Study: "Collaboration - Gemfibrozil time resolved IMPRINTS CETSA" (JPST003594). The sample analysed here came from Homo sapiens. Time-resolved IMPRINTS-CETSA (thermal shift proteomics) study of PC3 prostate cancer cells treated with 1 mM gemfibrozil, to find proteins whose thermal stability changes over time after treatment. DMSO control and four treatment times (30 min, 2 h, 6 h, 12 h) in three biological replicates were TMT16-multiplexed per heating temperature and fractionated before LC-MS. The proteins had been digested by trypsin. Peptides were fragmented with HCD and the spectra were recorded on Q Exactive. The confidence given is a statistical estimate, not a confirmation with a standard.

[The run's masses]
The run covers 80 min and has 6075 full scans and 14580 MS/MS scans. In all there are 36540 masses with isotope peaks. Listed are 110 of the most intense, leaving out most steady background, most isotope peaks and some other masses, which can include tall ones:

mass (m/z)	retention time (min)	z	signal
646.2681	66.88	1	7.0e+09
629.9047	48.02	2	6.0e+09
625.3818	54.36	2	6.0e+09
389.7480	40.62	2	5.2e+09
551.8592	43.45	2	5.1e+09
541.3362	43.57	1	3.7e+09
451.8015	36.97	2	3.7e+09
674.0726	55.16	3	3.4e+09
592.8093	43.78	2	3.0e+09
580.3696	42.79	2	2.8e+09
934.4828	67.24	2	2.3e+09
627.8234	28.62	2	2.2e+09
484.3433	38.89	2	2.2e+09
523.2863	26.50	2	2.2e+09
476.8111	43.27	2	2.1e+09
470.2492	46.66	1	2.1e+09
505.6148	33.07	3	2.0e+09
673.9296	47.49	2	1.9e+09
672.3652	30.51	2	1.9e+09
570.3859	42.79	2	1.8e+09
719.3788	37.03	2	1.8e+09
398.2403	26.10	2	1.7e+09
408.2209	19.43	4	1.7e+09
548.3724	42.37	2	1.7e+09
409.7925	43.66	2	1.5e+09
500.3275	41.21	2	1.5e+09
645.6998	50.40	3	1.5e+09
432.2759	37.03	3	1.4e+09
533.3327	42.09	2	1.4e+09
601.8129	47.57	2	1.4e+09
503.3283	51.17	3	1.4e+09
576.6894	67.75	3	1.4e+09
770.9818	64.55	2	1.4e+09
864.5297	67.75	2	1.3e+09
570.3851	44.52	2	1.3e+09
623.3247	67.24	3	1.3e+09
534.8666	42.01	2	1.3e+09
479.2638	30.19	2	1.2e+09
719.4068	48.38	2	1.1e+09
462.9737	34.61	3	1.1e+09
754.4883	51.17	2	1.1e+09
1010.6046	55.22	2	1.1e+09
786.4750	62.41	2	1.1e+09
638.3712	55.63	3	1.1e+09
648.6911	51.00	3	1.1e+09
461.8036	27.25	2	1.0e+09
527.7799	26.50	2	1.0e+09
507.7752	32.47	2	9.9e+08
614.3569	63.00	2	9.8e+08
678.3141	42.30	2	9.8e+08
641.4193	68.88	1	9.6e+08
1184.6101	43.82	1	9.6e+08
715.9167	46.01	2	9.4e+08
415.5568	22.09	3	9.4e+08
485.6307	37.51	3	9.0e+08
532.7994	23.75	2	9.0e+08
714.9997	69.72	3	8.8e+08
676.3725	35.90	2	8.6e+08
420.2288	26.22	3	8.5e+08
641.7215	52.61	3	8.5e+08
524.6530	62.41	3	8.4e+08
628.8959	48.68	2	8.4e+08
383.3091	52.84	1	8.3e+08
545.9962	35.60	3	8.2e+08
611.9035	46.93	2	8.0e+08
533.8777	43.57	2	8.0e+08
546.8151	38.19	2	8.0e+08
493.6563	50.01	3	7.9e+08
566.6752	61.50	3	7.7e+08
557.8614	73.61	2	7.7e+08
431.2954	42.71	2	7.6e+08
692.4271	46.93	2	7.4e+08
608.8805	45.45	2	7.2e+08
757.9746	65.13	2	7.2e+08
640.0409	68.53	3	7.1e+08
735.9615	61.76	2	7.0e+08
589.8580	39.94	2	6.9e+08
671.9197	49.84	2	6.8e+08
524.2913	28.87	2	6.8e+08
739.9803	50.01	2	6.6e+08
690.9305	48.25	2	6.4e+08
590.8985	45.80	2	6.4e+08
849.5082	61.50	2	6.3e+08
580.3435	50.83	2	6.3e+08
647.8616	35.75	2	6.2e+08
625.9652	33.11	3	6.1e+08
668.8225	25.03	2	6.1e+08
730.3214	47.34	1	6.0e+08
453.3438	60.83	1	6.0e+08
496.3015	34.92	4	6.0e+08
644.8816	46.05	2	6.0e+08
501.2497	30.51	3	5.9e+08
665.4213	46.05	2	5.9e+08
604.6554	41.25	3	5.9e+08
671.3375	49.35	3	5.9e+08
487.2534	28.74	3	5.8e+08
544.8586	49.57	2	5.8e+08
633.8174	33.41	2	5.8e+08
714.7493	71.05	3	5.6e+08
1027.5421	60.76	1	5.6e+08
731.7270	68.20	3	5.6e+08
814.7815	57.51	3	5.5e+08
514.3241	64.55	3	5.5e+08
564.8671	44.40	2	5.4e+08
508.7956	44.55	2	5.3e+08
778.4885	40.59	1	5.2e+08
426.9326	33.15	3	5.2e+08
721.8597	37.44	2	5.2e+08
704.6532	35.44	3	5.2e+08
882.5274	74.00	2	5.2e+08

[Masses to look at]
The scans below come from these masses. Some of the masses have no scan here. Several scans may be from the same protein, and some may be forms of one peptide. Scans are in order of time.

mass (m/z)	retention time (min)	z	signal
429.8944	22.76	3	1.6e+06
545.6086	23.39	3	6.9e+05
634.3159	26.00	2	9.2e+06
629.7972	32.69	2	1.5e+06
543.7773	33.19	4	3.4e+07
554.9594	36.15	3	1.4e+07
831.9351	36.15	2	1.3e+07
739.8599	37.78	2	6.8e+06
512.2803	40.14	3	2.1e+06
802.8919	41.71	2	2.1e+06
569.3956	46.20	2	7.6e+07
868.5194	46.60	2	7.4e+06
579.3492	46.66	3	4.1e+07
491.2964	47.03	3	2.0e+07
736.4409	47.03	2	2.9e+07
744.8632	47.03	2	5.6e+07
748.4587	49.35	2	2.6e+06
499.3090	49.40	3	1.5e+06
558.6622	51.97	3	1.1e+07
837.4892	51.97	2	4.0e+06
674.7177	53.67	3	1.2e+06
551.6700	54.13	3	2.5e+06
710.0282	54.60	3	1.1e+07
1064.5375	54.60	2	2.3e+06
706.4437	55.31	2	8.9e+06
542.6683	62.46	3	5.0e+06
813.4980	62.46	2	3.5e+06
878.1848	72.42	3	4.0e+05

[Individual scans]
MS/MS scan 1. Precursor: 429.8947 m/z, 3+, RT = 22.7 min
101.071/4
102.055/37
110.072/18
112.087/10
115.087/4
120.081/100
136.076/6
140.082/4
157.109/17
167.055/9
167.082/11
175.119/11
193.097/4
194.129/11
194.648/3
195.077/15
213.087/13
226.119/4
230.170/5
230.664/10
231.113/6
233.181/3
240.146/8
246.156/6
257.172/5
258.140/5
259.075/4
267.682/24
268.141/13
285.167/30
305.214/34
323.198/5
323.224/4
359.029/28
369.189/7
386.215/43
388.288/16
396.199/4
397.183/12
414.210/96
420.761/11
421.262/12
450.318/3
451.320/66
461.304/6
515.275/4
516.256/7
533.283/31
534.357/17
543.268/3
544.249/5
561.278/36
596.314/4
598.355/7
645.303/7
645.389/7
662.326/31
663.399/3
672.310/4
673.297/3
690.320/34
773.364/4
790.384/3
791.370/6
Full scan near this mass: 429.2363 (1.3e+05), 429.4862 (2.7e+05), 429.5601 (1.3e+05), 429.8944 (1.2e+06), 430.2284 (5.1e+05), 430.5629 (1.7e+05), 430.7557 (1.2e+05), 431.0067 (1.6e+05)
Possible sequences: {"RQEFEM(+15.99)K(+304.21)": "99%"}
Source protein: Alpha-2-macroglobulin (A2M, Q7SIH1, Bos taurus), a common contaminant
Explained peaks: Imm-F 120.081, b3 414.210, y1 451.320, a3 386.215, Imm-E 102.055, b4 561.278, cleaved tag 305.214, b5 690.320, a5 662.326, a4 533.283, b2 285.167, y2-64 534.357, b2-17 268.141, b3-17 397.183, Imm-R-17 112.087, y2 598.355, a2 257.172, b4-17 544.249, Imm-Q 101.071, b5-18 672.310, b3-18 396.199, b4-18 543.268, b5-17 673.297, y3-64 663.399

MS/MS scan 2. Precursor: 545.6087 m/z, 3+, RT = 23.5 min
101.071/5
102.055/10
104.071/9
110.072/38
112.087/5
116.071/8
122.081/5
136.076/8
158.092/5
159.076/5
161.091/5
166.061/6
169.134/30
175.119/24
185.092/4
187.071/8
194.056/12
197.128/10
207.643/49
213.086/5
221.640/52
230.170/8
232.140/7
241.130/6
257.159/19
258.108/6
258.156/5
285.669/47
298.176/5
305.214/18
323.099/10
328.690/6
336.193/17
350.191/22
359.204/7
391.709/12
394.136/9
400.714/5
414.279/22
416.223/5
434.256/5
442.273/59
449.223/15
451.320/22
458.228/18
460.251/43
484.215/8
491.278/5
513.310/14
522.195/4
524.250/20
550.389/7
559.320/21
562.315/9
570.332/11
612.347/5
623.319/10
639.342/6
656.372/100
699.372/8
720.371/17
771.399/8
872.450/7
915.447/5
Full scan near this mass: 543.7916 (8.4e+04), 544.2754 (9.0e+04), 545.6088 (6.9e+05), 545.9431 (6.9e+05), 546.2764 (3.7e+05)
Possible sequences: {"(+304.21)-HAGETDPVTTM(+15.99)R": "99%"}
Source protein: Hydroxyacylglutathione hydrolase, mitochondrial (HAGH, Q16775)
Explained peaks: y6-64 656.372, b1 442.273, b1(2+) 221.640, b3(2+) 285.669, y4-64 460.251, Imm-H 110.072, PV-28 internal 169.134, y1 175.119, b4(2+) 350.191, a1 414.279, y5-64 559.320, y4 524.250, b2(2+) 257.159, cleaved tag 305.214, b6(2+) 458.228, y6 720.371, b6-18(2+) 449.223, b2 513.310, b5-18(2+) 391.709, b3 570.332, PV internal 197.128, y5 623.319, Imm-E 102.055, y7-64 771.399, b4 699.372, GE internal 187.071, y8-64 872.450, y3-64 359.204, AGE internal 258.108, b5(2+) 400.714, b6 915.447, y1-17 158.092, Imm-R-17 112.087, PVT internal 298.176, y2-64 258.156, DP internal 213.086, GE-28 internal 159.076, DP-28 internal 185.092

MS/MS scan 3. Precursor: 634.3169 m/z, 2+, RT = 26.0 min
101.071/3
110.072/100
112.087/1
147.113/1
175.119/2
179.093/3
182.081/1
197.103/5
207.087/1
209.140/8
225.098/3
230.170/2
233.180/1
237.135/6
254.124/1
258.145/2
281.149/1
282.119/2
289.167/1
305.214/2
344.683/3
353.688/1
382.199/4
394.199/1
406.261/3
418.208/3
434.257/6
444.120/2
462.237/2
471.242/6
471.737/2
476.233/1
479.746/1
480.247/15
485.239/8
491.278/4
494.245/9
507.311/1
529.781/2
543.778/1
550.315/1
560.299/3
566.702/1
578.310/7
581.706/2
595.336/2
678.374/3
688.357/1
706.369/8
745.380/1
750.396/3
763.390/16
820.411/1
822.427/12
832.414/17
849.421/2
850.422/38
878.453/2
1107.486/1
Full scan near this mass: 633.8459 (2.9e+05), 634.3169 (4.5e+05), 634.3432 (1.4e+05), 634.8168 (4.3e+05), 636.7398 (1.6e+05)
Possible sequences: {"(+304.21)-EGSQGSHVY": "99%"}
Source protein: Alpha-2-macroglobulin (A2M, Q7SIH1, Bos taurus), a common contaminant
Explained peaks: Imm-H 110.072, b6 850.422, b6-18 832.414, b5 763.390, a6 822.427, b7(2+) 494.245, HV-28 internal 209.140, b4 706.369, b7-18(2+) 485.239, b3 578.310, HV internal 237.135, b1 434.257, SH-28 internal 197.103, b2 491.278, b3-18 560.299, SH internal 225.098, Imm-Q 101.071, a1 406.261, y3 418.208, a4 678.374, cleaved tag 305.214, GSH internal 282.119, SH-18 internal 207.087, y2 281.149, a3 550.315, y1 182.081, b8(2+) 543.778, b4-18 688.357, b5-18 745.380

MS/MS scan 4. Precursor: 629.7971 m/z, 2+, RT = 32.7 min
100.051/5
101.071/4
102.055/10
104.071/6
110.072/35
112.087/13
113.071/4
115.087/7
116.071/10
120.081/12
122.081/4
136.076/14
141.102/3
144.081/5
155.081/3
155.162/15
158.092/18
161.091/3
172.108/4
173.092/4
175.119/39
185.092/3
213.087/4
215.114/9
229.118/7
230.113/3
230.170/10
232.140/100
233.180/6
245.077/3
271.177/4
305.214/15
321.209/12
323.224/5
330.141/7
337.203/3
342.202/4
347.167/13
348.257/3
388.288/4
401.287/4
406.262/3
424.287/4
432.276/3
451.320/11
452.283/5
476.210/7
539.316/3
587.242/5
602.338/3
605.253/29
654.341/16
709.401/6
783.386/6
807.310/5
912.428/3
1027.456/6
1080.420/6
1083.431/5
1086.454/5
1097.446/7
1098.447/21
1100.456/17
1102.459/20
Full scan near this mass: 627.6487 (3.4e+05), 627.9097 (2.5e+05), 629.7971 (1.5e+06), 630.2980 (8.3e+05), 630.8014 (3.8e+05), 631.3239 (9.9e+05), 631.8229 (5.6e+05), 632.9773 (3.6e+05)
Possible sequences: {"(+304.21)-FSDEEDGR": "99%"}
Source protein: Protein PRRC2A (PRRC2A, P48634)
Explained peaks: y2 232.140, y1 175.119, y5 605.253, y1-17 158.092, b3 654.341, cleaved tag 305.214, y3 347.167, Imm-R-17 112.087, Imm-F 120.081, Imm-E 102.055, y2-17 215.114, y4 476.210, y3-17 330.141, b6 1027.456, b4 783.386, b1 452.283, y7 807.310, y5-18 587.242, a1 424.287, b2 539.316, DE internal 245.077, b5 912.428

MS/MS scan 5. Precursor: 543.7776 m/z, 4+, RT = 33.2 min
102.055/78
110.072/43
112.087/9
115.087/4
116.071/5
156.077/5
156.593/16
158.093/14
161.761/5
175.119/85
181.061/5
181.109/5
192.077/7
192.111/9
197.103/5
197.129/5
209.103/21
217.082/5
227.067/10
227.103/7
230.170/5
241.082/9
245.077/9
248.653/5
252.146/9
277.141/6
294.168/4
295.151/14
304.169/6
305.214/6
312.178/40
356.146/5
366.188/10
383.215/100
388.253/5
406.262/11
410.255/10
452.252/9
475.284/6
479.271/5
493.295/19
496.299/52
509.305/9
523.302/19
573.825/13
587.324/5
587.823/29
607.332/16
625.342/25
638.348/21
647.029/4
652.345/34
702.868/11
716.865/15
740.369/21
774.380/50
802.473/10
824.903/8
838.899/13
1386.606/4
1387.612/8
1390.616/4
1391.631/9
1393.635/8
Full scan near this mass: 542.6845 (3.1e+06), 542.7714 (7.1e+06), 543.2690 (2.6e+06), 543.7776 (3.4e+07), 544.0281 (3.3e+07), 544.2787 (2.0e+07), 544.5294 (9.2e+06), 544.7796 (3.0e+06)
Possible sequences: {"(+304.21)-TSLGRPEEEEDELAHR": "99%"}
Source protein: Oxygen-dependent coproporphyrinogen-III oxidase, mitochondrial (CPOX, P36551)
Explained peaks: y3 383.215, y1 175.119, Imm-E 102.055, y4 496.299, b11(2+) 774.380, Imm-H 110.072, y2 312.178, b9(2+) 652.345, b8(2+) 587.823, y5 625.342, AH internal 209.103, y6 740.369, b2 493.295, b7(2+) 523.302, y5-18 607.332, y2(2+) 156.593, b10(2+) 716.865, y2-17 295.151, y1-17 158.093, b12(2+) 838.899, b1 406.262, b5(2+) 410.255, ED-18 internal 227.067, b5-17 802.473, y3-17 366.188, ED internal 245.077, Imm-R-17 112.087, y3(2+) 192.111, PE internal 227.103, b2-18 475.284, y5-18(2+) 304.169, cleaved tag 305.214, y4(2+) 248.653, ED-28 internal 217.082, AH-28 internal 181.109, PEE internal 356.146, y4-17 479.271, y2-18 294.168

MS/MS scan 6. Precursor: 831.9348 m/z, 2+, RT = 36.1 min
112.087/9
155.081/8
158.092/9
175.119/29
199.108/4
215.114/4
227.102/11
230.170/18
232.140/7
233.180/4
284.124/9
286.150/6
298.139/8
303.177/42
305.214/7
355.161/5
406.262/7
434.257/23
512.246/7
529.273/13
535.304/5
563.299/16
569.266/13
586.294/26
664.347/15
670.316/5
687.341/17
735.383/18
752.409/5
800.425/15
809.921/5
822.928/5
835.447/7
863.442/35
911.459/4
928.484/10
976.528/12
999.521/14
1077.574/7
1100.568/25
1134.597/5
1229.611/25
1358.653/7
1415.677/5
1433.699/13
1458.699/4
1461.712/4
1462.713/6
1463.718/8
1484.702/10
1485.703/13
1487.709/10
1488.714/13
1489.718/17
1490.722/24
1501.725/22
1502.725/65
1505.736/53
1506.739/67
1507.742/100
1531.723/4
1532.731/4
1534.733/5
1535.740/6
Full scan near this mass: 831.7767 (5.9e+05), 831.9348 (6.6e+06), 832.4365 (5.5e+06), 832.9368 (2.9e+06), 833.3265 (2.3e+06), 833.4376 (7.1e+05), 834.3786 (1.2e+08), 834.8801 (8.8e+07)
Possible sequences: {"(+304.21)-EETAQLTGPEAGR": "99%"}
Source protein: Protein PRRC2A (PRRC2A, P48634)
Explained peaks: y3 303.177, b5 863.442, y1 175.119, y6 586.294, y11 1100.568, y12 1229.611, b1 434.257, b4 735.383, y7 687.341, b2 563.299, b3 664.347, y8 800.425, y10 999.521, y6-17 569.266, y5 529.273, b6 976.528, PE internal 227.102, y9 928.484, y1-17 158.092, GPE internal 284.124, Imm-R-17 112.087, PEA internal 298.139, GP internal 155.081, y5-17 512.246, b7 1077.574, a1 406.262, a5 835.447, cleaved tag 305.214, y2 232.140, y3-17 286.150, a2 535.304, GPEA internal 355.161, y7-17 670.316, b8 1134.597, precursor-18(2+) 822.928, y9-17 911.459, y2-17 215.114, PE-28 internal 199.108

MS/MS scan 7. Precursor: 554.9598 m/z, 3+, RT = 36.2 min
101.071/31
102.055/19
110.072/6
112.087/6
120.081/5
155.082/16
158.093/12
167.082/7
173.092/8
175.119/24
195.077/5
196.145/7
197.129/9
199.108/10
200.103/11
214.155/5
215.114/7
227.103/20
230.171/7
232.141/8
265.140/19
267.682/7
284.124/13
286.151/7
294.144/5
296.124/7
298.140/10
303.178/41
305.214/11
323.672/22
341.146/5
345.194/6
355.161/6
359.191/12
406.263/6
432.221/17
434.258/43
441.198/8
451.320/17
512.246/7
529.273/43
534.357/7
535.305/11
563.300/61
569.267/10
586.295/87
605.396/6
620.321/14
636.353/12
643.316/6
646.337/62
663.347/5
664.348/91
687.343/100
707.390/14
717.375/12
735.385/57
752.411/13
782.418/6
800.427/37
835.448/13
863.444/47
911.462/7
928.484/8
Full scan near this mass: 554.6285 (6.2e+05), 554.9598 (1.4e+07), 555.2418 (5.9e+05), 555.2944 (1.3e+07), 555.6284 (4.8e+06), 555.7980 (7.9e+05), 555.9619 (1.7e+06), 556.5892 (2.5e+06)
Same neutral mass as scan 6, in a different charge state and at about the same time. Shared peaks include that scan's y1, y2, y3, y5, y6, y7, y8 and y9.
Possible sequences: {"(+304.21)-EETAQLTGPEAGR": "99%"}
Source protein: Protein PRRC2A (PRRC2A, P48634)
Explained peaks: y7 687.343, b3 664.348, y6 586.295, b3-18 646.337, b2 563.300, b4 735.385, b5 863.444, y5 529.273, b1 434.258, y3 303.178, y8 800.427, Imm-Q 101.071, y1 175.119, PE internal 227.103, y5(2+) 265.140, Imm-E 102.055, y4 432.221, GP internal 155.082, a4 707.390, GPE internal 284.124, a5 835.448, y1-17 158.093, b4-18 717.375, a3 636.353, AQ internal 200.103, cleaved tag 305.214, a2 535.305, PEA internal 298.140, y6-17 569.267, PE-28 internal 199.108, y2 232.141, y9 928.484, TA internal 173.092, y3-17 286.151, y5-17 512.246, y2-17 215.114, y9-17 911.462, a1 406.263, Imm-R-17 112.087, y8-18 782.418, GPEA internal 355.161

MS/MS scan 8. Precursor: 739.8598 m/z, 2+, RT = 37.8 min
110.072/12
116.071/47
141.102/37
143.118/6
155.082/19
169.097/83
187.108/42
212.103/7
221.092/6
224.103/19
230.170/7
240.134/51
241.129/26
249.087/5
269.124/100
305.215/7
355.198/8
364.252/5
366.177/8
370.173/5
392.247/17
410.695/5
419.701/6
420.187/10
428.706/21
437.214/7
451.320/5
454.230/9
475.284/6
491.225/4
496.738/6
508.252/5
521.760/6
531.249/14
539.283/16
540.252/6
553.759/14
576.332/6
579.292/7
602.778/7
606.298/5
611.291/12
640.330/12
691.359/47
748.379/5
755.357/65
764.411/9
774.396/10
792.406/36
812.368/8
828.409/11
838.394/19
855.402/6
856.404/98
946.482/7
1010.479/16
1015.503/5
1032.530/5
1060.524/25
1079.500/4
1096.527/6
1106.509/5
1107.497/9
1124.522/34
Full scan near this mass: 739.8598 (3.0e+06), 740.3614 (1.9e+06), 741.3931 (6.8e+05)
Possible sequences: {"(+304.21)-SM(+15.99)TDTPGNPAAP": "99%"}
Source protein: BAG family molecular chaperone regulator 3 (BAG3, O95817)
Explained peaks: PGN internal 269.124, b5 856.404, y2-18 169.097, b4 755.357, y3-18 240.134, b4-64 691.359, y1 116.071, y2 187.108, b5-64 792.406, b8 1124.522, b8-64 1060.524, b5-18 838.394, b1 392.247, b2 539.283, b7 1010.479, b3 640.330, a5 828.409, b8-17 1107.497, PGNP internal 366.177, y4 355.198, PGNPA internal 437.214, cleaved tag 305.215, b7-64 946.482, b2-64 475.284, b3-64 576.332, a8 1096.527, PGNPAA internal 508.252, b8-18 1106.509, TPGN internal 370.173, a1 364.252

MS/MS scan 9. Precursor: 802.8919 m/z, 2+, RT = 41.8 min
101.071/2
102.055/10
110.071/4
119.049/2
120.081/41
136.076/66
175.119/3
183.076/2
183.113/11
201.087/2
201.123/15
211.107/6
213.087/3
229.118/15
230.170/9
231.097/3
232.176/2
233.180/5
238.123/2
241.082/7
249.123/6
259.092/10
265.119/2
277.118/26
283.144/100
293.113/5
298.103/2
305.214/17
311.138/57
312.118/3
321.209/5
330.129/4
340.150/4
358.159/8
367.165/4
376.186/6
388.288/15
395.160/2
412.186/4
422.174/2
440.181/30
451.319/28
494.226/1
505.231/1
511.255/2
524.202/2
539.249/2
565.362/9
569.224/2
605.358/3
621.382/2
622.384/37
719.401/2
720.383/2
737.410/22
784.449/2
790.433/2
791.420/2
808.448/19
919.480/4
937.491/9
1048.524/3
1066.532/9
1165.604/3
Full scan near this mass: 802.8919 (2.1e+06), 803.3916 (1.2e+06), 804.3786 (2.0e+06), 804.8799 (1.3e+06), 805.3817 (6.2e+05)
Possible sequences: {"YFEVEEADGNK(+304.21)": "99%"}
Source protein: Oxygen-dependent coproporphyrinogen-III oxidase, mitochondrial (CPOX, P36551)
Explained peaks: a2 283.144, Imm-Y 136.076, b2 311.138, Imm-F 120.081, y3 622.384, b3 440.181, y1 451.319, FE internal 277.118, y4 737.410, y5 808.448, cleaved tag 305.214, EV-28 internal 201.123, EV internal 229.118, Imm-E 102.055, EE internal 259.092, y7 1066.532, y6 937.491, y2 565.362, EVE internal 358.159, EE-18 internal 241.082, FE-28 internal 249.123, FEV internal 376.186, EV-18 internal 211.107, EVE-18 internal 340.150, EEA internal 330.129, a3 412.186, y6-18 919.480, y7-18 1048.524, EEA-18 internal 312.118, y3-17 605.358, y8 1165.604, EE-28 internal 231.097, b3-18 422.174, b4 539.249, y4-17 720.383, EA internal 201.087, y5-18 790.433, a4 511.255, y4-18 719.401, y5-17 791.420, EA-18 internal 183.076, FEVE internal 505.231

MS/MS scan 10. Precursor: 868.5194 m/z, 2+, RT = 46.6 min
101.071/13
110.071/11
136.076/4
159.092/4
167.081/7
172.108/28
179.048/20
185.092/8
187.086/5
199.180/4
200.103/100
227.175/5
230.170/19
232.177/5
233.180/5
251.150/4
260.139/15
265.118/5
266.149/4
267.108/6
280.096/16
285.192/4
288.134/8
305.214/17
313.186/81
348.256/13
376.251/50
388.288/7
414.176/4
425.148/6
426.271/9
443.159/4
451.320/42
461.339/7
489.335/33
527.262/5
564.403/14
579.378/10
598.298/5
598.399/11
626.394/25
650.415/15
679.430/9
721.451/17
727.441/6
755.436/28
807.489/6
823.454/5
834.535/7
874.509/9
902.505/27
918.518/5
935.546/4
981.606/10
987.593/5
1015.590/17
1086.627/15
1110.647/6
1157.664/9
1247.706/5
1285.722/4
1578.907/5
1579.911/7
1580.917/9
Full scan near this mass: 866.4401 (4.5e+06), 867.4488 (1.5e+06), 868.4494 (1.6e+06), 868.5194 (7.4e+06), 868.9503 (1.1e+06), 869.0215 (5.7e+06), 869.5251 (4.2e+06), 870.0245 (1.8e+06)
Possible sequences: {"(+304.21)-AIHEFLAAQK(+304.21)": "99%"}
Source protein: Biorientation of chromosomes in cell division protein 1 (BOD1, Q96IK1)
Explained peaks: AQ internal 200.103, b1 376.251, y1 451.320, b2 489.335, b4 755.436, AQ-28 internal 172.108, b5 902.505, b3 626.394, cleaved tag 305.214, y4 721.451, b6 1015.590, y3 650.415, b7 1086.627, Imm-Q 101.071, a1 348.256, a3 598.399, Imm-H 110.071, y2 579.378, y6 981.606, b8 1157.664, a5 874.509, y5 834.535, a2 461.339, y7 1110.647, HE internal 267.108, a4 727.441, y8 1247.706, IHEF internal 527.262, a6 987.593, IH internal 251.150, b9 1285.722, HEF internal 414.176

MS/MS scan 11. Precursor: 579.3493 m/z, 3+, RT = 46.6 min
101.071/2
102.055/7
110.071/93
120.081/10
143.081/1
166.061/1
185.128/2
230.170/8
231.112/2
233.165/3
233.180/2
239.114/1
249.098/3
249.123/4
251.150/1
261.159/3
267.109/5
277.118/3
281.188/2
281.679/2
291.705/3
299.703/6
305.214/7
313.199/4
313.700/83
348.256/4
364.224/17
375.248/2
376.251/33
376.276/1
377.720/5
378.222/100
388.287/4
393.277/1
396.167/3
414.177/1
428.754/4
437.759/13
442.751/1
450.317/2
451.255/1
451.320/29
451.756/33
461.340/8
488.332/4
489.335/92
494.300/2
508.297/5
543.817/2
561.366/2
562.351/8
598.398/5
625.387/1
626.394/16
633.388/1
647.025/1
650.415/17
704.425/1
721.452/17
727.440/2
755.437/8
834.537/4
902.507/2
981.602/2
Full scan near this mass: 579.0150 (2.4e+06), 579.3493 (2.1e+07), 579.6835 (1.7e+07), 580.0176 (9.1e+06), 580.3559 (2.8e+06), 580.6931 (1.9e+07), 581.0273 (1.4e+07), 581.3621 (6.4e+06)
The same neutral mass as scan 10, at another charge and at about the same time. Recurring here: that scan's b3, b4, b5, y1, y3, y4, y5 and y6.
Possible sequences: {"(+304.21)-AIHEFLAAQK(+304.21)": "99%"}
Source protein: Biorientation of chromosomes in cell division protein 1 (BOD1, Q96IK1)
Explained peaks: b4(2+) 378.222, Imm-H 110.071, b2 489.335, b3(2+) 313.700, b1 376.251, b5(2+) 451.756, y1 451.320, y3 650.415, y4 721.452, b3 626.394, Imm-F 120.081, b4 755.437, y2-17 562.351, a2 461.340, cleaved tag 305.214, Imm-E 102.055, b6(2+) 508.297, HE internal 267.109, a3 598.398, y5 834.537, a1 348.256, EF-28 internal 249.123, EF internal 277.118, HEF-18 internal 396.167, FL internal 261.159, FL-28 internal 233.165, HE-18 internal 249.098, b5 902.507, y2-18 561.366, a4 727.440, Imm-Q 101.071, y2-17(2+) 281.679, y6 981.602, LA internal 185.128, b7(2+) 543.817, HE-28 internal 239.114, IH internal 251.150, y4-17 704.425, y3-17 633.388, b5-18(2+) 442.751, AA internal 143.081, HEF internal 414.177

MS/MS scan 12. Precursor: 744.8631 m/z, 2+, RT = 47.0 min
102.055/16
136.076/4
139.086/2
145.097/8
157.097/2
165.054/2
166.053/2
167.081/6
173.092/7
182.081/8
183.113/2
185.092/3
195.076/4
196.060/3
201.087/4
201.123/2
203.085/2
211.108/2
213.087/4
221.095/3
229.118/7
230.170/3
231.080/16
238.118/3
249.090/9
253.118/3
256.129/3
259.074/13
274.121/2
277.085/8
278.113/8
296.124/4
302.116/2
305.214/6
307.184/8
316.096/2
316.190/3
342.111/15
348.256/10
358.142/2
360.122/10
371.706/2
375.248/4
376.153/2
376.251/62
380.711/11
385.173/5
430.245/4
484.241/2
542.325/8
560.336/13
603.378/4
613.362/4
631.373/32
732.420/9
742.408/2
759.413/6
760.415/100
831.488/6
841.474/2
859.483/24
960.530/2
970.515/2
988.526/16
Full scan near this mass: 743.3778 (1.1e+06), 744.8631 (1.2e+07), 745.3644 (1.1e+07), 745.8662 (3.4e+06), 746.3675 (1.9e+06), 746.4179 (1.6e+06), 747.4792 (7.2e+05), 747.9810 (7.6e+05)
Possible sequences: {"(+304.21)-APSAEVEM(+15.99)TAY": "99%"}
Source protein: Alpha-2-macroglobulin (A2M, Q7SIH1, Bos taurus), a common contaminant
Explained peaks: b5 760.415, b1 376.251, b4 631.373, b6 859.483, Imm-E 102.055, M(+15.99)T-18 internal 231.080, b7 988.526, b3 560.336, EM(+15.99)-18 internal 259.074, a1 348.256, a5 732.420, M(+15.99)T internal 249.090, b3-18 542.325, TA-28 internal 145.097, EM(+15.99) internal 277.085, y1 182.081, TA internal 173.092, EV internal 229.118, PS-18 internal 167.081, cleaved tag 305.214, a6 831.488, PSAE internal 385.173, a4 603.378, b4-18 613.362, Imm-Y 136.076, AE internal 201.087, y2 253.118, PSA-18 internal 238.118, PS internal 185.092, M(+15.99)T-28 internal 221.095, PSA internal 256.129, b6-18 841.474, VEM(+15.99) internal 376.153, a7 960.530, EV-28 internal 201.123, PS-28 internal 157.097, VEM(+15.99)-18 internal 358.142, PSAEV internal 484.241, b7-18 970.515, b5-18 742.408, EV-18 internal 211.108

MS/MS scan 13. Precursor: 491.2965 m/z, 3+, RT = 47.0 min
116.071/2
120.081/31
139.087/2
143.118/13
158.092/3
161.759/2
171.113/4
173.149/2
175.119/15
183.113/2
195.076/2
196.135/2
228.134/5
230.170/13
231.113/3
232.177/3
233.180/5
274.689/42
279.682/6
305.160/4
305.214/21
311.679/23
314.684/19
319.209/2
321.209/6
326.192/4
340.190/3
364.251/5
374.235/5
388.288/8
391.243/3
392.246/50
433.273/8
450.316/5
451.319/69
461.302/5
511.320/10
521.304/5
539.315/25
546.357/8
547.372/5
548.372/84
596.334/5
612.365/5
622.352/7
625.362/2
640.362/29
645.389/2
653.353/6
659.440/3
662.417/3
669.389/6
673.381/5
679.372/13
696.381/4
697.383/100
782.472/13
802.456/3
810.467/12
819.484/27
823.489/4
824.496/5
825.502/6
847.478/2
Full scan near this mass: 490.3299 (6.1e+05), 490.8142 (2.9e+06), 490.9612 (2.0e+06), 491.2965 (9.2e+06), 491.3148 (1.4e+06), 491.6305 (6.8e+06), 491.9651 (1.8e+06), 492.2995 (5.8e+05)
Possible sequences: {"(+304.21)-SFTGLNPK(+304.21)": "99%"}
Source protein: Aspartate aminotransferase, cytoplasmic (GOT1, P17174)
Explained peaks: b4 697.383, y2 548.372, y1 451.319, b1 392.246, y2(2+) 274.689, Imm-F 120.081, b3 640.362, b2 539.315, cleaved tag 305.214, b4-18 679.372, GL-28 internal 143.118, a5 782.472, b5 810.467, a2 511.320, b3-18 622.352, a4 669.389, a3 612.365, b2-18 521.304, LN internal 228.134, a1 364.251, GL internal 171.113, y3 662.417, y3-17 645.389

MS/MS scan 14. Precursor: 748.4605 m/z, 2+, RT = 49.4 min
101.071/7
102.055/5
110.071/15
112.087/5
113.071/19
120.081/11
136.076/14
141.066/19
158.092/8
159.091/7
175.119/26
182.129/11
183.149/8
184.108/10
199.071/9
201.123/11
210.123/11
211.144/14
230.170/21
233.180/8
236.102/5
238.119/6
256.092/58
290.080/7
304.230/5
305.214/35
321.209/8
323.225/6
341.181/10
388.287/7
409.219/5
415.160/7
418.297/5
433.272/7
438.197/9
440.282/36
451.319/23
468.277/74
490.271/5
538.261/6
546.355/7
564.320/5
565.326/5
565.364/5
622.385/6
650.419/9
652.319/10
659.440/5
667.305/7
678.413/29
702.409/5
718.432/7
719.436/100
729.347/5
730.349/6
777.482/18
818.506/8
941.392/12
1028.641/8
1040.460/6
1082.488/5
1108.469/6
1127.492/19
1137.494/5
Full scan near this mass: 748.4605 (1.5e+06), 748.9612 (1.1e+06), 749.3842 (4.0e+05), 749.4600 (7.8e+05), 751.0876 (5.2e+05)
Possible sequences: {"(+304.21)-YPLVPGNK(+304.21)": "99%"}
Source protein: Putative phospholipase B-like 2 (PLBD2, Q8NHP8)
Explained peaks: y4 719.436, b1 468.277, a1 440.282, cleaved tag 305.214, b3 678.413, y1 451.319, b4 777.482, Imm-Y 136.076, a3 650.419, y5 818.506, y7 1028.641, y3 622.385, b2 565.326, y2 565.364, y4-17 702.409

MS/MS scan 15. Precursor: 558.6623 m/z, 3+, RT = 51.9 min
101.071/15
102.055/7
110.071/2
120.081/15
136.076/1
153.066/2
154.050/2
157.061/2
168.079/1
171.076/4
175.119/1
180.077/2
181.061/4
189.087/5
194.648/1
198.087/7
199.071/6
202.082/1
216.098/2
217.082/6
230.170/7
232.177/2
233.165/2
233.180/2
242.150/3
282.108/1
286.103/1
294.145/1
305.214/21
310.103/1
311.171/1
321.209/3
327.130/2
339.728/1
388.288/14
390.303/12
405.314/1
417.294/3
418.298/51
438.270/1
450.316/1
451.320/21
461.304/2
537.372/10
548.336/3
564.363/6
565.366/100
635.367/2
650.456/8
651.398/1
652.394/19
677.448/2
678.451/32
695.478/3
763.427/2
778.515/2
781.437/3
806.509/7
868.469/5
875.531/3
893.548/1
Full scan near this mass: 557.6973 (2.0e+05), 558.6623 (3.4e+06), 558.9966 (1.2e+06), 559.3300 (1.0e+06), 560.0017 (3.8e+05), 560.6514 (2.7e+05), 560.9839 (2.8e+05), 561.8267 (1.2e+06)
Possible sequences: {"(+304.21)-LFLQSESNK(+304.21)": "99%"}
Source protein: ATP-dependent Clp protease proteolytic subunit, mitochondrial (CLPP, Q16740)
Explained peaks: b2 565.366, b1 418.298, b3 678.451, y1 451.320, cleaved tag 305.214, y3 652.394, Imm-F 120.081, Imm-Q 101.071, a1 390.303, a2 537.372, a3 650.456, QS-18 internal 198.087, Imm-E 102.055, b4 806.509, SE-18 internal 199.071, SE internal 217.082, SE-28 internal 189.087, y5 868.469, y2-17 548.336, b5-18 875.531, LQ internal 242.150, y4 781.437, y3-17 635.367, y4-18 763.427, a4 778.515, QS internal 216.098, SN internal 202.082, b5 893.548

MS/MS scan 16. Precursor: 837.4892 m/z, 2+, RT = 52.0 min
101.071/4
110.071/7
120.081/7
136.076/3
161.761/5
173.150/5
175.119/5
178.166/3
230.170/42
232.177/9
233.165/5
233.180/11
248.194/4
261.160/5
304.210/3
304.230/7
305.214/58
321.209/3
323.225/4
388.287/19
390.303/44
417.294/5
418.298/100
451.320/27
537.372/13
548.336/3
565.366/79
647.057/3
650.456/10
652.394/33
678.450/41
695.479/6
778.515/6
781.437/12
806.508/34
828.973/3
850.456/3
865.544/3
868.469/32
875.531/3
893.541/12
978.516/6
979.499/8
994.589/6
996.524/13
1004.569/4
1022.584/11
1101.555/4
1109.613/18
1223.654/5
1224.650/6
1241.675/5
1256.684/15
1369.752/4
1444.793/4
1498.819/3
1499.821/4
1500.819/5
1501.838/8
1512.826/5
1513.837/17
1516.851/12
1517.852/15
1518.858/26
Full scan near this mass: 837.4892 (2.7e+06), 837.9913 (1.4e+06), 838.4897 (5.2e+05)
Same neutral mass as scan 15, at another charge and at about the same time. Recurring here: scan 15's b2, b3, b4, b5, y1, y3, y4 and y5.
Possible sequences: {"(+304.21)-LFLQSESNK(+304.21)": "99%"}
Source protein: ATP-dependent Clp protease proteolytic subunit, mitochondrial (CLPP, Q16740)
Explained peaks: b1 418.298, b2 565.366, cleaved tag 305.214, a1 390.303, b3 678.450, b4 806.508, y3 652.394, y5 868.469, y1 451.320, b7 1109.613, y8 1256.684, a2 537.372, y6 996.524, b5 893.541, y4 781.437, b6 1022.584, a3 650.456, y6-17 979.499, Imm-F 120.081, b8 iso1 1224.650, y6-18 978.516, a6 994.589, a4 778.515, FL internal 261.160, b8 1223.654, FL-28 internal 233.165, Imm-Q 101.071, b6-18 1004.569, precursor-17(2+) 828.973, a5 865.544, y2-17 548.336, y5-18 850.456, b5-18 875.531

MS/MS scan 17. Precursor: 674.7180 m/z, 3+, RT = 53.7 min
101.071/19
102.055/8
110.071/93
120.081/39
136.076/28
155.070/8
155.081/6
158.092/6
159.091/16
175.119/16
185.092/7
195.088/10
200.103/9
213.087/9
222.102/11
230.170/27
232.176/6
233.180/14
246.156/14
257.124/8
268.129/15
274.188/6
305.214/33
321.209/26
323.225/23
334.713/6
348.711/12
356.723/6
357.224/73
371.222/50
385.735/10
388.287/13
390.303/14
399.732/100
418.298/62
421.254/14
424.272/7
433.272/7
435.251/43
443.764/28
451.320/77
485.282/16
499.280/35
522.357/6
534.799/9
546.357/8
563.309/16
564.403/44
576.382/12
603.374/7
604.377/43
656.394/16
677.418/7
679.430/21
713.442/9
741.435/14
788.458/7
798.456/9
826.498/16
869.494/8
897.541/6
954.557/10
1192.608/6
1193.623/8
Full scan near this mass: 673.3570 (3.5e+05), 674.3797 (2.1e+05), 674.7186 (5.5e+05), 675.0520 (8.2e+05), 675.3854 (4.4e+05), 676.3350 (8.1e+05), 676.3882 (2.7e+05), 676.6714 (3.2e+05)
Possible sequences: {"(+304.21)-LWHGAQAGAFDLK(+304.21)": "99%"}
Source protein: Delta-aminolevulinic acid dehydratase (ALAD, P13716)
Explained peaks: b4(2+) 399.732, Imm-H 110.071, y1 451.320, b1 418.298, b3(2+) 371.222, y2 564.403, b5(2+) 435.251, b2 604.377, Imm-F 120.081, b6(2+) 499.280, cleaved tag 305.214, y3 679.430, Imm-Q 101.071, y4 826.498, Imm-W 159.091, b8(2+) 563.309, a1 390.303, b3 741.435, a2 576.382, y6 954.557, HG internal 195.088, b4 798.456, a3 713.442, b7(2+) 534.799, AQ internal 200.103, GAQ internal 257.124, b5 869.494, y5 897.541

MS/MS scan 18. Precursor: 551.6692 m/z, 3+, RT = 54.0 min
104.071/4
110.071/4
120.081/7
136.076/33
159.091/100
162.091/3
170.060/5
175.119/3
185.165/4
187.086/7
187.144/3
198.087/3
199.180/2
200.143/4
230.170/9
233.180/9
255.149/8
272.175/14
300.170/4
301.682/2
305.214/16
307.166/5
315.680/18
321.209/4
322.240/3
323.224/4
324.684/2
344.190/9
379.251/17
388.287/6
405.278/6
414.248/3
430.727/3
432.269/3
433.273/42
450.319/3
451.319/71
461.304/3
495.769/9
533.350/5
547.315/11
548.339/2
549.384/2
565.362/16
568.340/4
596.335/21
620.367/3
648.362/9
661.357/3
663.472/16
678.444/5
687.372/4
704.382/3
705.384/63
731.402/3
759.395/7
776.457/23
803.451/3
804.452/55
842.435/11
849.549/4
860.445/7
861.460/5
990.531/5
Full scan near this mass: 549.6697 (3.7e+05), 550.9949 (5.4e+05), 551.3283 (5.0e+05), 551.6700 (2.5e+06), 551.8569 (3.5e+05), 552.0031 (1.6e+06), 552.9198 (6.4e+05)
Possible sequences: {"(+304.21)-QNTGVWLVK(+304.21)": "99%"}
Source protein: General transcription factor IIF subunit 2 (GTF2F2, P13984)
Explained peaks: Imm-W 159.091, y1 451.319, b4 705.384, b5 804.452, b1 433.273, a5 776.457, cleaved tag 305.214, y3 663.472, WL-28 internal 272.175, b2 547.315, b3 648.362, a1 405.278, b6 990.531, y4 849.549, WL internal 300.170, b4-18 687.372, a3 620.367

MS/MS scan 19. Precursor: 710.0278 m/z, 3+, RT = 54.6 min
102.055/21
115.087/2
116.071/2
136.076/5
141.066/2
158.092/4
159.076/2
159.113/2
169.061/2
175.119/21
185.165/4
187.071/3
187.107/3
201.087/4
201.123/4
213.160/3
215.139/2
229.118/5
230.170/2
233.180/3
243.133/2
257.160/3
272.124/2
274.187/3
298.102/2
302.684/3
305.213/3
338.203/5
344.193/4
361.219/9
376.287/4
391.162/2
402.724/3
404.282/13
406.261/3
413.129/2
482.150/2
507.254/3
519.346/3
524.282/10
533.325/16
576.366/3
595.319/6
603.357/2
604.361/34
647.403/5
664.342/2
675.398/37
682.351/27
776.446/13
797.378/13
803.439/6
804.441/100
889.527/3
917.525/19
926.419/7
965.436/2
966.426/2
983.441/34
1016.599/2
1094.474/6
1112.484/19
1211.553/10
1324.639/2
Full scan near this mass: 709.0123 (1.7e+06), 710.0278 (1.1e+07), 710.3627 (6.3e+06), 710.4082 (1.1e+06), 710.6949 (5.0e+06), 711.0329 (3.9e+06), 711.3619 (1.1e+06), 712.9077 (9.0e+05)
Possible sequences: {"(+304.21)-VEAAEIVEGEDSAYSVR": "99%"}
Source protein: Filamin-C (FLNC, Q14315)
Explained peaks: b5 804.441, b4 675.398, b3 604.361, y9 983.441, y6 682.351, Imm-E 102.055, y1 175.119, y10 1112.484, b6 917.525, b2 533.325, b1 404.282, a5 776.446, y7 797.378, y11 1211.553, y4 524.282, y3 361.219, y8 926.419, y10-18 1094.474, y5 595.319, VE internal 229.118, Imm-Y 136.076, a4 647.403, VE-28 internal 201.123, EA internal 201.087, IV-28 internal 185.165, y3-17 344.193, a1 376.287, y1-17 158.092, y2 274.187, cleaved tag 305.213, EG internal 187.071, y4-17 507.254, y2-17 257.160, a6 889.527, SV internal 187.107, a3 576.366, IV internal 213.160, b7 1016.599, EG-18 internal 169.061, EI-28 internal 215.139, y6-18 664.342, y9-18 965.436, SA internal 159.076, SA-18 internal 141.066, EI internal 243.133, SV-28 internal 159.113, y12 1324.639, EAA internal 272.124

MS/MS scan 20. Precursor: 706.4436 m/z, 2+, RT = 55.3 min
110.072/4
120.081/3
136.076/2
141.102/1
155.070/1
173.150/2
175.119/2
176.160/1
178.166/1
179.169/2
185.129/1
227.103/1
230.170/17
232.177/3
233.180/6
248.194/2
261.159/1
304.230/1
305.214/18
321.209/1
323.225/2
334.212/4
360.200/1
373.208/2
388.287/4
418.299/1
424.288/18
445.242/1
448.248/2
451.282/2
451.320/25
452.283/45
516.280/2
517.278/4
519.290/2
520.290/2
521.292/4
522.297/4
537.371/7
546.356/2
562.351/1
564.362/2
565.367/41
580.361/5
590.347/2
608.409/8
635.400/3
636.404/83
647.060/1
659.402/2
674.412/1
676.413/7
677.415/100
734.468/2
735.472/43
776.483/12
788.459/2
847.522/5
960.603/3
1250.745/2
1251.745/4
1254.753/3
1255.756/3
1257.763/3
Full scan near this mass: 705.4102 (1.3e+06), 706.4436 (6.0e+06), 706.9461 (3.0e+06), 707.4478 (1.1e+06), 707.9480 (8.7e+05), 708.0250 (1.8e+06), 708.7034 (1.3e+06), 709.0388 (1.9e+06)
Possible sequences: {"(+304.21)-FLAVPEK(+304.21)": "99%"}
Source protein: Alpha-2-macroglobulin (A2M, Q7SIH1, Bos taurus), a common contaminant
Explained peaks: y3 677.415, b3 636.404, b1 452.283, b4 735.472, b2 565.367, y1 451.320, cleaved tag 305.214, a1 424.288, y4 776.483, a3 608.409, a2 537.371, y2 580.361, y5 847.522, y6 960.603, Imm-F 120.081, y3-18 659.402, LA internal 185.129, y2-18 562.351, PE internal 227.103

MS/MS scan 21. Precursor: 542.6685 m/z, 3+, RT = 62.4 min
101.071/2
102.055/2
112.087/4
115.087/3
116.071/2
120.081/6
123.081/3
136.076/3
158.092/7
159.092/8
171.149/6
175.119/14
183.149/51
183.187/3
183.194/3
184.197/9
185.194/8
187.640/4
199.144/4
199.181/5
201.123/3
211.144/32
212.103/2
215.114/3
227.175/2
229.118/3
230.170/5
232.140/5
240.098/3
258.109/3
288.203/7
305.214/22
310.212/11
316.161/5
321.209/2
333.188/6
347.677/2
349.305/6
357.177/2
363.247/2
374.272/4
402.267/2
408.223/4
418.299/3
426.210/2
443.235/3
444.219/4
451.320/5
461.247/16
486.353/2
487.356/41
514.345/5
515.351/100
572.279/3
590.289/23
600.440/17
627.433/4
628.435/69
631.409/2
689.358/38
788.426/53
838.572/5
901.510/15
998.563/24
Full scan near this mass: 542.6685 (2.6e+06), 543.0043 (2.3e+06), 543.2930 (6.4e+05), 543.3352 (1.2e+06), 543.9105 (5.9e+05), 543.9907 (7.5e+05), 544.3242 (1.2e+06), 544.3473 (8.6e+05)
Possible sequences: {"(+304.21)-PLIPIVVEQTGR": "99%"}
Source protein: ATP-dependent Clp protease proteolytic subunit, mitochondrial (CLPP, Q16740)
Explained peaks: b2 515.351, b3 628.435, y7 788.426, IP-28 internal 183.149, a2 487.356, y6 689.358, IP internal 211.144, y9 998.563, y5 590.289, cleaved tag 305.214, a3 600.440, y4 461.247, y8 901.510, y1 175.119, PIV internal 310.212, y1-17 158.092, y3 333.188, VV-28 internal 171.149, b5 838.572, y3-17 316.161, y2 232.140, LI-28 internal 199.181, y4-17 444.219, VV internal 199.144, Imm-R-17 112.087, a1 374.272, y5-18 572.279, VE-28 internal 201.123, EQ-18 internal 240.098, EQ internal 258.109, VE internal 229.118, y4-18 443.235, y2-17 215.114, VEQ internal 357.177, Imm-Q 101.071, b1 402.267, LI internal 227.175, Imm-E 102.055

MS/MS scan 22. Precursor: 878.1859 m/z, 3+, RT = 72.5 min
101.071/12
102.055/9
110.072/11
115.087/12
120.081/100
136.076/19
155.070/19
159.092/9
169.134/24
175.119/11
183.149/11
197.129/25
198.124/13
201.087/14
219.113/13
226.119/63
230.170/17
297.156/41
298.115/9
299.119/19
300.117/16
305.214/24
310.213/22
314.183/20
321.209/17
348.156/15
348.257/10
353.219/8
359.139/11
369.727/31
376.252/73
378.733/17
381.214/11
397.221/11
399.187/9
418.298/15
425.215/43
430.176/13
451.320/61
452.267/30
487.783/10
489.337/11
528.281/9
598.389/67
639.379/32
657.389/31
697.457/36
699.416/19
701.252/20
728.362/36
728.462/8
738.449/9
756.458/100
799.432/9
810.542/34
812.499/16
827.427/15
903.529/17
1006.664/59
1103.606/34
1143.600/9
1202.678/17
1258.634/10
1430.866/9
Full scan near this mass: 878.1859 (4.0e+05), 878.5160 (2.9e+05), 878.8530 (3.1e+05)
Possible sequences: {"(+304.21)-APPSVFAEVPQAQPVLVFK(+304.21)": "99%"}
Source protein: Aspartate aminotransferase, cytoplasmic (GOT1, P17174)
Explained peaks: b5 756.458, Imm-F 120.081, b1 376.252, y2 598.389, PQ internal 226.119, y1 451.320, y6 1006.664, PQAQ internal 425.215, PQA internal 297.156, y3 697.457, b8 1103.606, y4 810.542, b4-18 639.379, b4 657.389, VP internal 197.129, cleaved tag 305.214, VP-28 internal 169.134, PVL internal 310.213, b9 1202.678, b6 903.529, FAE internal 348.156, AE internal 201.087, FA internal 219.113, PQ-28 internal 198.124, Imm-Q 101.071, PPSV internal 381.214, a1 348.257, b5-18 738.449, PPSVF internal 528.281, y10 1430.866, Imm-E 102.055, a5 728.462

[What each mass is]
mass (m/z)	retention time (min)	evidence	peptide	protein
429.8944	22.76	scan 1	RQEFEM(+15.99)K(+304.21)	A2M of Bos taurus, a contaminant
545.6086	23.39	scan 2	(+304.21)-HAGETDPVTTM(+15.99)R	HAGH
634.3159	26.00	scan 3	(+304.21)-EGSQGSHVY	A2M of Bos taurus, a contaminant
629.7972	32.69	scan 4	(+304.21)-FSDEEDGR	PRRC2A
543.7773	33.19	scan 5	(+304.21)-TSLGRPEEEEDELAHR	CPOX
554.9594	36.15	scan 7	(+304.21)-EETAQLTGPEAGR	PRRC2A
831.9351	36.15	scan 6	(+304.21)-EETAQLTGPEAGR	PRRC2A
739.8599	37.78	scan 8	(+304.21)-SM(+15.99)TDTPGNPAAP	BAG3
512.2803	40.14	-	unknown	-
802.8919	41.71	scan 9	YFEVEEADGNK(+304.21)	CPOX
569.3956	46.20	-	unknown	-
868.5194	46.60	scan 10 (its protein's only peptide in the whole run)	(+304.21)-AIHEFLAAQK(+304.21)	BOD1 (rests on one peptide)
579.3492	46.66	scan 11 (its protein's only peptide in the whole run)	(+304.21)-AIHEFLAAQK(+304.21)	BOD1 (rests on one peptide)
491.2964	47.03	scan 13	(+304.21)-SFTGLNPK(+304.21)	GOT1
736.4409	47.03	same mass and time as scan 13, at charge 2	(+304.21)-SFTGLNPK(+304.21)	GOT1
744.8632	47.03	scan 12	(+304.21)-APSAEVEM(+15.99)TAY	A2M of Bos taurus, a contaminant
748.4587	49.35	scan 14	(+304.21)-YPLVPGNK(+304.21)	PLBD2
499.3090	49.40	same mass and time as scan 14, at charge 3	(+304.21)-YPLVPGNK(+304.21)	PLBD2
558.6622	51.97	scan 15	(+304.21)-LFLQSESNK(+304.21)	CLPP
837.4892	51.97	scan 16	(+304.21)-LFLQSESNK(+304.21)	CLPP
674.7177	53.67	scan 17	(+304.21)-LWHGAQAGAFDLK(+304.21)	ALAD
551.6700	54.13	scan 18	(+304.21)-QNTGVWLVK(+304.21)	GTF2F2
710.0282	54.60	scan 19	(+304.21)-VEAAEIVEGEDSAYSVR	FLNC
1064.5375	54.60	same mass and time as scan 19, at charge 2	(+304.21)-VEAAEIVEGEDSAYSVR	FLNC
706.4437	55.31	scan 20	(+304.21)-FLAVPEK(+304.21)	A2M of Bos taurus, a contaminant
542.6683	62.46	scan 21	(+304.21)-PLIPIVVEQTGR	CLPP
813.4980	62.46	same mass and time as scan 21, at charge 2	(+304.21)-PLIPIVVEQTGR	CLPP
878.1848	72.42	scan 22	(+304.21)-APPSVFAEVPQAQPVLVFK(+304.21)	GOT1

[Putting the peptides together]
- Scans 1, 3, 12 and 20: 4 peptides of Alpha-2-macroglobulin (A2M, Q7SIH1, Bos taurus), a common contaminant. These scans cover residues 313-319, 836-842, 1174-1182 and 1238-1248 of its 1510 residues.
- Scans 4, 6 and 7: 2 peptides of Protein PRRC2A (PRRC2A, P48634). These scans cover residues 341-348 and 888-900 of its 2157 residues.
- Scans 5 and 9: 2 peptides of Oxygen-dependent coproporphyrinogen-III oxidase, mitochondrial (CPOX, P36551). These scans cover residues 111-126 and 263-273 of its 454 residues.
- Scans 13 and 22: 2 peptides of Aspartate aminotransferase, cytoplasmic (GOT1, P17174). These scans cover residues 2-20 and 362-369 of its 413 residues.
- Scans 15, 16 and 21: 2 peptides of ATP-dependent Clp protease proteolytic subunit, mitochondrial (CLPP, Q16740). These scans cover residues 57-68 and 104-112 of its 277 residues.